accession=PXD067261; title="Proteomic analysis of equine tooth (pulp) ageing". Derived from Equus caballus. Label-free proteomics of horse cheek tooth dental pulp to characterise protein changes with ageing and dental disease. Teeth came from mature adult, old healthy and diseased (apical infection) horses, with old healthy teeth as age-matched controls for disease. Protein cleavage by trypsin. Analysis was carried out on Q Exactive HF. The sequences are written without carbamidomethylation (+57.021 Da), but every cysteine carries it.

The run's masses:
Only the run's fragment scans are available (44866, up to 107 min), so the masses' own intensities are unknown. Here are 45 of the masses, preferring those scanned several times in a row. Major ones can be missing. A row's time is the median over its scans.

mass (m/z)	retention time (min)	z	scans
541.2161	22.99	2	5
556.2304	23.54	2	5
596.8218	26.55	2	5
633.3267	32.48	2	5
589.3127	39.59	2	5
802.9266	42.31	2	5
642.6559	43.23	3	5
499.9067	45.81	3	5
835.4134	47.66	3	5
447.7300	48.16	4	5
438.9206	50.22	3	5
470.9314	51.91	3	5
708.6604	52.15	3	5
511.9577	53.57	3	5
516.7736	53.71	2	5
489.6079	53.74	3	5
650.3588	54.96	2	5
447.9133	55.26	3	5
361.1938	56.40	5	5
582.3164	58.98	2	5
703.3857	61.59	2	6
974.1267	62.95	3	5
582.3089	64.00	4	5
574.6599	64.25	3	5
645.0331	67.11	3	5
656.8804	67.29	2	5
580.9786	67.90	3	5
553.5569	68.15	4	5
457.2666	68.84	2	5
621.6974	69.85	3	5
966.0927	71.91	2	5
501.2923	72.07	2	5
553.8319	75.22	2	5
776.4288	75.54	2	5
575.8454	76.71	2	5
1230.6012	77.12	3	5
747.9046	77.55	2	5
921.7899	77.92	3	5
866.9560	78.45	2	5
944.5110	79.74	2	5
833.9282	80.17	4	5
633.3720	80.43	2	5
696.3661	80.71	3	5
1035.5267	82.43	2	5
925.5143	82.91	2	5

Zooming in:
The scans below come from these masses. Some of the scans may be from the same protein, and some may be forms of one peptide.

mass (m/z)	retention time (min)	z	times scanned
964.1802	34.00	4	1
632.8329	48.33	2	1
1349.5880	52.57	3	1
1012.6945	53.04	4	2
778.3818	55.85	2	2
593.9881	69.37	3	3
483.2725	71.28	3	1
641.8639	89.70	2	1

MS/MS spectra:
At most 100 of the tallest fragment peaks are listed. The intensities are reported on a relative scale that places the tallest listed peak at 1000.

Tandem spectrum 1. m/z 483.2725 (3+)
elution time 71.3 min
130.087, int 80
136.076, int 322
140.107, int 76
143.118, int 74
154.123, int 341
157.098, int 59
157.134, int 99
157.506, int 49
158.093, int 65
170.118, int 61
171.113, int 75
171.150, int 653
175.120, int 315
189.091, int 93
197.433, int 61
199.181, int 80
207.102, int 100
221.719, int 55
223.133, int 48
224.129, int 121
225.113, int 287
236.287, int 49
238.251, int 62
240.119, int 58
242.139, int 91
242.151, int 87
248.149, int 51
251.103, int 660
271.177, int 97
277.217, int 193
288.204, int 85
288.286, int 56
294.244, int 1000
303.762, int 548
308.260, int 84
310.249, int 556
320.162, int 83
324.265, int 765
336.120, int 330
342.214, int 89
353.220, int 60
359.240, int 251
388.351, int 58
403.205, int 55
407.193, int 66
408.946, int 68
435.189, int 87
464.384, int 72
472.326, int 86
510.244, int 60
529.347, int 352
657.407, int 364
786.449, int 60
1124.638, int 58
Sequence: DYGVLLEGAGLALR with an M+1 precursor
Posterior probability: 0.99
From: Thioredoxin-dependent peroxide reductase, mitochondrial (PRDX3, F6Z7J2)
Matched peaks: Imm-Y = 136.076, y1-NH3 = 158.093, y1 = 175.120, internal-AGL = 242.151, a2 = 251.103, y2-NH3 = 271.177, y2 = 288.204, internal-YGV = 320.162, b3 = 336.120, y3-NH3 = 342.214, y3 = 359.240, a4 = 407.193, b4 = 435.189, y4 = 472.326, y5 = 529.347, y7 = 657.407, y8 = 786.449

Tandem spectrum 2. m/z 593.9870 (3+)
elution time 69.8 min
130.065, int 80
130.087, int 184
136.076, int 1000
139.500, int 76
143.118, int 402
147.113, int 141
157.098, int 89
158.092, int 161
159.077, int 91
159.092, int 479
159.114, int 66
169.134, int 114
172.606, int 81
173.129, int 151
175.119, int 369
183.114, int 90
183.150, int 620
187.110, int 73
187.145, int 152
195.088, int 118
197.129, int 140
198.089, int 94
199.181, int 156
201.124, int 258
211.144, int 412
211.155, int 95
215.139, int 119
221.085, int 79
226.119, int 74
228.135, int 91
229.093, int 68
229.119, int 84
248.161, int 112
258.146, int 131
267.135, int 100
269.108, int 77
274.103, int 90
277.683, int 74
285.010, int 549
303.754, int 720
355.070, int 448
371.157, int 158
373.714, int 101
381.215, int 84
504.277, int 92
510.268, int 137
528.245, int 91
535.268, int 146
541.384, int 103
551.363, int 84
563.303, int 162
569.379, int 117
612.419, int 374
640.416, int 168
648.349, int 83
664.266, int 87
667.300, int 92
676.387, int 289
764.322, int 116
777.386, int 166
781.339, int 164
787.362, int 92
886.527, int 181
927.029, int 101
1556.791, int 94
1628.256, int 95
Sequence: NGGLGHMNIPLLSDLTK
Posterior probability: 0.90
From: Thioredoxin-dependent peroxide reductase, mitochondrial (PRDX3, F6Z7J2)
Matched peaks: y1-NH3 = 130.087, y1 = 147.113, b3 = 229.093, y2 = 248.161, y5 = 563.303, b7 = 667.300, y6 = 676.387, b8-NH3 = 764.322, b8 = 781.339, y8 = 886.527

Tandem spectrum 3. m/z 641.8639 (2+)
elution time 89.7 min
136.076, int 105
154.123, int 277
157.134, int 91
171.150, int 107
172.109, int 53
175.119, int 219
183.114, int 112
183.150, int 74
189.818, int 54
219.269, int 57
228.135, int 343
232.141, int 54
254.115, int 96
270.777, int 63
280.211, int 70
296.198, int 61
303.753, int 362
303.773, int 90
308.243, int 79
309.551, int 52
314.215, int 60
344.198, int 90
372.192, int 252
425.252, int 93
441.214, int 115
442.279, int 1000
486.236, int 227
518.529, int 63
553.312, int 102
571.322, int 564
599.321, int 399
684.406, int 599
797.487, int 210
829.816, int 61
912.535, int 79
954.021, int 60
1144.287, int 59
Sequence: [Gln->pyro-Glu]-QFLNLLEPLGR
Posterior probability: 0.99
From: Spectrin beta chain (SPTB, A0A3Q2HTV6)
Matched peaks: y1 = 175.119, internal-LN = 228.135, y2 = 232.141, a3 = 344.198, b3 = 372.192, y4-NH3 = 425.252, y4 = 442.279, b4 = 486.236, y5-H2O = 553.312, y5 = 571.322, b5 = 599.321, y6 = 684.406, y7 = 797.487

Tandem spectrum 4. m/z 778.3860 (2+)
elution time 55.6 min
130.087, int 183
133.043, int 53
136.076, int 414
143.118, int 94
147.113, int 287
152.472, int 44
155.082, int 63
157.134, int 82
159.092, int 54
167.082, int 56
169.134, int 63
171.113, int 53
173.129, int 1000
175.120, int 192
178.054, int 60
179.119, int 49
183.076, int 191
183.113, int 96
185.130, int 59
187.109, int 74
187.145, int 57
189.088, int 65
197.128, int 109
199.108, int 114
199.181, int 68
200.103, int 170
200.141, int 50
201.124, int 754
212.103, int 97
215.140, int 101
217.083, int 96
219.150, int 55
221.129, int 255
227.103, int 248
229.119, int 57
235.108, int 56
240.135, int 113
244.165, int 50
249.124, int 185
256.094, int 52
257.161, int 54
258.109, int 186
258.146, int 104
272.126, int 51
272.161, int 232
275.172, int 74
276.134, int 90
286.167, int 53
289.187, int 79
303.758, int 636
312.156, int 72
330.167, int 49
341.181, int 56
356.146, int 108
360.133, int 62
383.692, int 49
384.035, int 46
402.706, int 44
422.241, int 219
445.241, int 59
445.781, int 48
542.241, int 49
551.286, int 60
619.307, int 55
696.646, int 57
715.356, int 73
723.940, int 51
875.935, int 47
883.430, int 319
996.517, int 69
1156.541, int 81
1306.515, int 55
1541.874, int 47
Sequence: SLAQCLGFQEFQK
Posterior probability: 0.99
From: Spectrin beta chain (SPTB, A0A3Q2HTV6)
Matched peaks: y1-NH3 = 130.087, Imm-C(cam) = 133.043, y1 = 147.113, a2 = 173.129, b2-H2O = 183.113, b2 = 201.124, a3 = 244.165, y2-H2O = 257.161, y2-NH3 = 258.146, b3 = 272.161, y2 = 275.172, internal-AQC = 360.133, y3 = 422.241, b5-H2O = 542.241, y4 = 551.286, y7 = 883.430, y8 = 996.517, y9 = 1156.541

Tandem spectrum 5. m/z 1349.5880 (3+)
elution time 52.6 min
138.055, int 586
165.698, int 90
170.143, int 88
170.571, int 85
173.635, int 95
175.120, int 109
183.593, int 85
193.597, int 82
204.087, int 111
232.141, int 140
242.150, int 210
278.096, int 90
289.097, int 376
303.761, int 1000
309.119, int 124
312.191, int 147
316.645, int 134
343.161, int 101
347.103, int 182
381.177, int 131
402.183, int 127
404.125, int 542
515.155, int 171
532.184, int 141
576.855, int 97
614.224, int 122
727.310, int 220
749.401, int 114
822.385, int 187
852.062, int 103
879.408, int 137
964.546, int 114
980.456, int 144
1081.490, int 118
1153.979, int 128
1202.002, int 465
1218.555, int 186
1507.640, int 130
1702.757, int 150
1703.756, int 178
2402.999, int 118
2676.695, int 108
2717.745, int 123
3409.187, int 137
Sequence: IQCQDVLECADPITPPGECCPVCQHTTGGGNTNFGR with an M+1 precursor
Posterior probability: 0.85
Alternative assignments: IQCQ[Deamidated]DVLECADPITPPGECCPVCQHTTGGGNTNFGR (0.05)
From: Collagen type V alpha 2 chain (COL5A2, A0A9L0RVK7)
Matched peaks for the leading candidate: y1 = 175.120, y2 = 232.141, b2 = 242.150, internal-PIT = 312.191, internal-QDV = 343.161, internal-CAD = 347.103, internal-PPGE = 381.177, b3 = 402.183, internal-CQD = 404.125, internal-QCQD = 532.184, b6-NH3 = 727.310, y8 = 822.385, y9 = 879.408, y10 = 980.456, y11 = 1081.490, y22++ = 1202.002, y12 = 1218.555, y16 = 1702.757, y16 13C = 1703.756, y22 = 2402.999

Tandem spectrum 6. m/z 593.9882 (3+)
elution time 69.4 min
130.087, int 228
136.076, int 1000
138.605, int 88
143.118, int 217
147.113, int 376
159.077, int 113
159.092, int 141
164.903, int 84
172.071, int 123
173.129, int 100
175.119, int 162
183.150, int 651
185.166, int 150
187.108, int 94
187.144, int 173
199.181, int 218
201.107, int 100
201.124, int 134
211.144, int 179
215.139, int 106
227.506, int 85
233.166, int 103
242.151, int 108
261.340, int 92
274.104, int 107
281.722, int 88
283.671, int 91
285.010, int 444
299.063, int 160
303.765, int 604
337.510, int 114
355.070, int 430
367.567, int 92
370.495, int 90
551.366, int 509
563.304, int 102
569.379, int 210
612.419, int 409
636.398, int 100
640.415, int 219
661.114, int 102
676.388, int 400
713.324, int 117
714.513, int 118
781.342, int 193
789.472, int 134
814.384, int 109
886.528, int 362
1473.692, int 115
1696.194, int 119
The same precursor as scan 2 and at about the same time. The peaks in common include that scan's b8, y1, y5, y6 and y8.
Sequence: NGGLGHMNIPLLSDLTK
Posterior probability: 0.90
From: Thioredoxin-dependent peroxide reductase, mitochondrial (PRDX3, F6Z7J2)
Matched peaks: y1-NH3 = 130.087, y1 = 147.113, b2 = 172.071, y5 = 563.304, y6 = 676.388, b8 = 781.342, y7 = 789.472, y8 = 886.528

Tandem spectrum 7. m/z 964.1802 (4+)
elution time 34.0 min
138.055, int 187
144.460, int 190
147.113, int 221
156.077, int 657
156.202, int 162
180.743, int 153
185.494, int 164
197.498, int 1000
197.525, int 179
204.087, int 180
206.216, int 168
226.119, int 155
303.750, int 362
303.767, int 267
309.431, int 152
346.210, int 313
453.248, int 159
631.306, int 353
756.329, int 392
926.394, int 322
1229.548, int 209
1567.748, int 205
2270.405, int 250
Sequence: unassigned

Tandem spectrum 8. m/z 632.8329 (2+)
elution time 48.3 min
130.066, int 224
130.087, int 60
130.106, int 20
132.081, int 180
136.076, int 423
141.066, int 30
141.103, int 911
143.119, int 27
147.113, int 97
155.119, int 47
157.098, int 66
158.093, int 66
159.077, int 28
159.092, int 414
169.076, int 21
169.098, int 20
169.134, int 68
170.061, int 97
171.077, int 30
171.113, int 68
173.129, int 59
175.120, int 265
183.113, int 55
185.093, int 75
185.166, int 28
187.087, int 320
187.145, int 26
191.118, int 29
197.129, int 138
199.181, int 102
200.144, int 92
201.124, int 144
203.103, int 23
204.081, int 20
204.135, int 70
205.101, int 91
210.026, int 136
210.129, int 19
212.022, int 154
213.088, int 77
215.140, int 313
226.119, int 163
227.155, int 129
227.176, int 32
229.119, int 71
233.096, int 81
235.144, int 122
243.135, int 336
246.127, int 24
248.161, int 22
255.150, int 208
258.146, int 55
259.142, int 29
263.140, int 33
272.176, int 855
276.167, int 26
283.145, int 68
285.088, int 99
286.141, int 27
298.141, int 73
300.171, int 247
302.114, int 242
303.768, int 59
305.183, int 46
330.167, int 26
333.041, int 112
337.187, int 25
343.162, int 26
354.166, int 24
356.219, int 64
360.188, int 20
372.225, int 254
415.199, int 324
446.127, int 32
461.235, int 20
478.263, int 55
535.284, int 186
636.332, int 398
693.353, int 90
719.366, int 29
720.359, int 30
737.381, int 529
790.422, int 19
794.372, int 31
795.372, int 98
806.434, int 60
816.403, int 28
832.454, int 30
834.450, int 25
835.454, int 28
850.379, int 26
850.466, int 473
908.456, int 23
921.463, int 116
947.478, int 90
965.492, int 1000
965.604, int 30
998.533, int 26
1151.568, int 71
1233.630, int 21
Sequence: LWDLTTGTTTR
Posterior probability: 0.99
From: Small ribosomal subunit protein RACK1 (RACK1, F7AWX3)
Matched peaks: internal-TG-H2O = 141.066, y1-NH3 = 158.093, internal-TG = 159.077, Imm-W = 159.092, y1 = 175.120, internal-TT-H2O = 185.093, internal-LT-CO = 187.145, internal-LT-H2O = 197.129, internal-DL-CO = 201.124, internal-TT = 203.103, internal-LT = 215.140, internal-DL = 229.119, y2-NH3 = 259.142, a2 = 272.176, y2 = 276.167, b2 = 300.171, internal-WD = 302.114, internal-DLT = 330.167, y3-NH3 = 360.188, b3 = 415.199, y4-NH3 = 461.235, y4 = 478.263, y5 = 535.284, y6 = 636.332, y7-H2O = 719.366, y7-NH3 = 720.359, y7 = 737.381, y8-H2O = 832.454, y8 = 850.466, y9-H2O = 947.478, y9 = 965.492, y10 = 1151.568

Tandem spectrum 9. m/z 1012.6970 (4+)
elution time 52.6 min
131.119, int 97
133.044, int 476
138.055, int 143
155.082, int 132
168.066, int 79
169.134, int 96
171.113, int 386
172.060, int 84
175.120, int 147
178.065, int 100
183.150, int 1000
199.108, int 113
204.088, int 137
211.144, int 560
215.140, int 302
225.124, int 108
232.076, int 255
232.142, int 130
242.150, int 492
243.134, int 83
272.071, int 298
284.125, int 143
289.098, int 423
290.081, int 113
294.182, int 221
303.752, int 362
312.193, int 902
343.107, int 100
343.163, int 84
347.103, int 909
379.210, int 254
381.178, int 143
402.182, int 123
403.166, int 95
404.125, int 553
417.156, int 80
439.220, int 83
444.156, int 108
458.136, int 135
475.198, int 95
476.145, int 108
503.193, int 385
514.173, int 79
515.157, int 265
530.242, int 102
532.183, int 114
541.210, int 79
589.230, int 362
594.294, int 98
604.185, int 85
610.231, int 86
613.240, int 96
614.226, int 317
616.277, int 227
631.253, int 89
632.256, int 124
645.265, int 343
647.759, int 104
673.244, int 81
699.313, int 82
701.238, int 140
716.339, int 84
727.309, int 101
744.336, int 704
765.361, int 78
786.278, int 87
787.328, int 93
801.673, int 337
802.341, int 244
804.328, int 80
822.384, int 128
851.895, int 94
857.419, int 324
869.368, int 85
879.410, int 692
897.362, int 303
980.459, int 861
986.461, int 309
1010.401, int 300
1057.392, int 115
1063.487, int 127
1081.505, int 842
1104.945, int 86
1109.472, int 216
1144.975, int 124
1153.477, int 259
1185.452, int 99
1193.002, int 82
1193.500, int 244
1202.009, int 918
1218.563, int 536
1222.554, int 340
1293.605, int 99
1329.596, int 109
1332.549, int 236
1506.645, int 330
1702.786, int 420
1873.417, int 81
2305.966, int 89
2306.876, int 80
Sequence: IQCQDVLECADPITPPGECCPVCQHTTGGGNTNFGR with an M+2 precursor
Posterior probability: 0.99
From: Collagen type V alpha 2 chain (COL5A2, A0A9L0RVK7)
Matched peaks: Imm-C(cam) = 133.044, internal-PG = 155.082, internal-TP-CO = 171.113, y1 = 175.120, internal-PI-CO = 183.150, internal-TP = 199.108, internal-PI = 211.144, internal-IT = 215.140, b2-NH3 = 225.124, internal-CA = 232.076, y2 = 232.142, b2 = 242.150, internal-LE = 243.134, internal-EC-H2O = 272.071, internal-ADP = 284.125, internal-QC = 289.098, internal-EC = 290.081, internal-PIT-H2O = 294.182, internal-PIT = 312.193, internal-QDV = 343.163, internal-CAD = 347.103, y3 = 379.210, internal-PPGE = 381.178, b3 = 402.182, internal-LEC = 403.166, internal-CQD = 404.125, internal-QCQ = 417.156, internal-CADP = 444.156, internal-ECAD = 476.145, internal-CQDV = 503.193, b4 = 530.242, internal-QCQD = 532.183, internal-PPGEC = 541.210, y5 = 594.294, internal-PGECC = 604.185, b5 = 645.265, internal-PPGECC = 701.238, a6 = 716.339, b6-NH3 = 727.309, b6 = 744.336, y7 = 765.361, y22+++ = 801.673, y8 = 822.384, y16++ = 851.895, b7 = 857.419, y9 = 879.410, y10 = 980.459, b8 = 986.461, y11-H2O = 1063.487, y11 = 1081.505, y20++ = 1104.945, y21-NH3++ = 1144.975, y21++ = 1153.477, y22-H2O++ = 1193.002, y22-NH3++ = 1193.500, y22++ = 1202.009, y12 = 1218.563, y13-NH3 = 1329.596, b11 = 1332.549, y14 = 1506.645, y16 = 1702.786, y21 = 2305.966

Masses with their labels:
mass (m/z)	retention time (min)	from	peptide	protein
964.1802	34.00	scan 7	unassigned	-
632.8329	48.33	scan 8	LWDLTTGTTTR	RACK1
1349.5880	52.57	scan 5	IQCQDVLECADPITPPGECCPVCQHTTGGGNTNFGR with an M+1 precursor	COL5A2
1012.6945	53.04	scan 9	IQCQDVLECADPITPPGECCPVCQHTTGGGNTNFGR with an M+2 precursor	COL5A2
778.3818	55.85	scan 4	SLAQCLGFQEFQK	SPTB
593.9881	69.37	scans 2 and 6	NGGLGHMNIPLLSDLTK	PRDX3
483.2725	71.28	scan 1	DYGVLLEGAGLALR with an M+1 precursor	PRDX3
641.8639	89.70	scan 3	[Gln->pyro-Glu]-QFLNLLEPLGR	SPTB

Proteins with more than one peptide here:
- Scans 1, 2 and 6: 2 peptides of Thioredoxin-dependent peroxide reductase, mitochondrial (PRDX3, F6Z7J2). These scans cover residues 246-262 and 267-280 of its 351 residues.
- Scans 3 and 4: 2 peptides of Spectrin beta chain (SPTB, A0A3Q2HTV6). These scans cover residues 1163-1175 and 1459-1469 of its 2342 residues.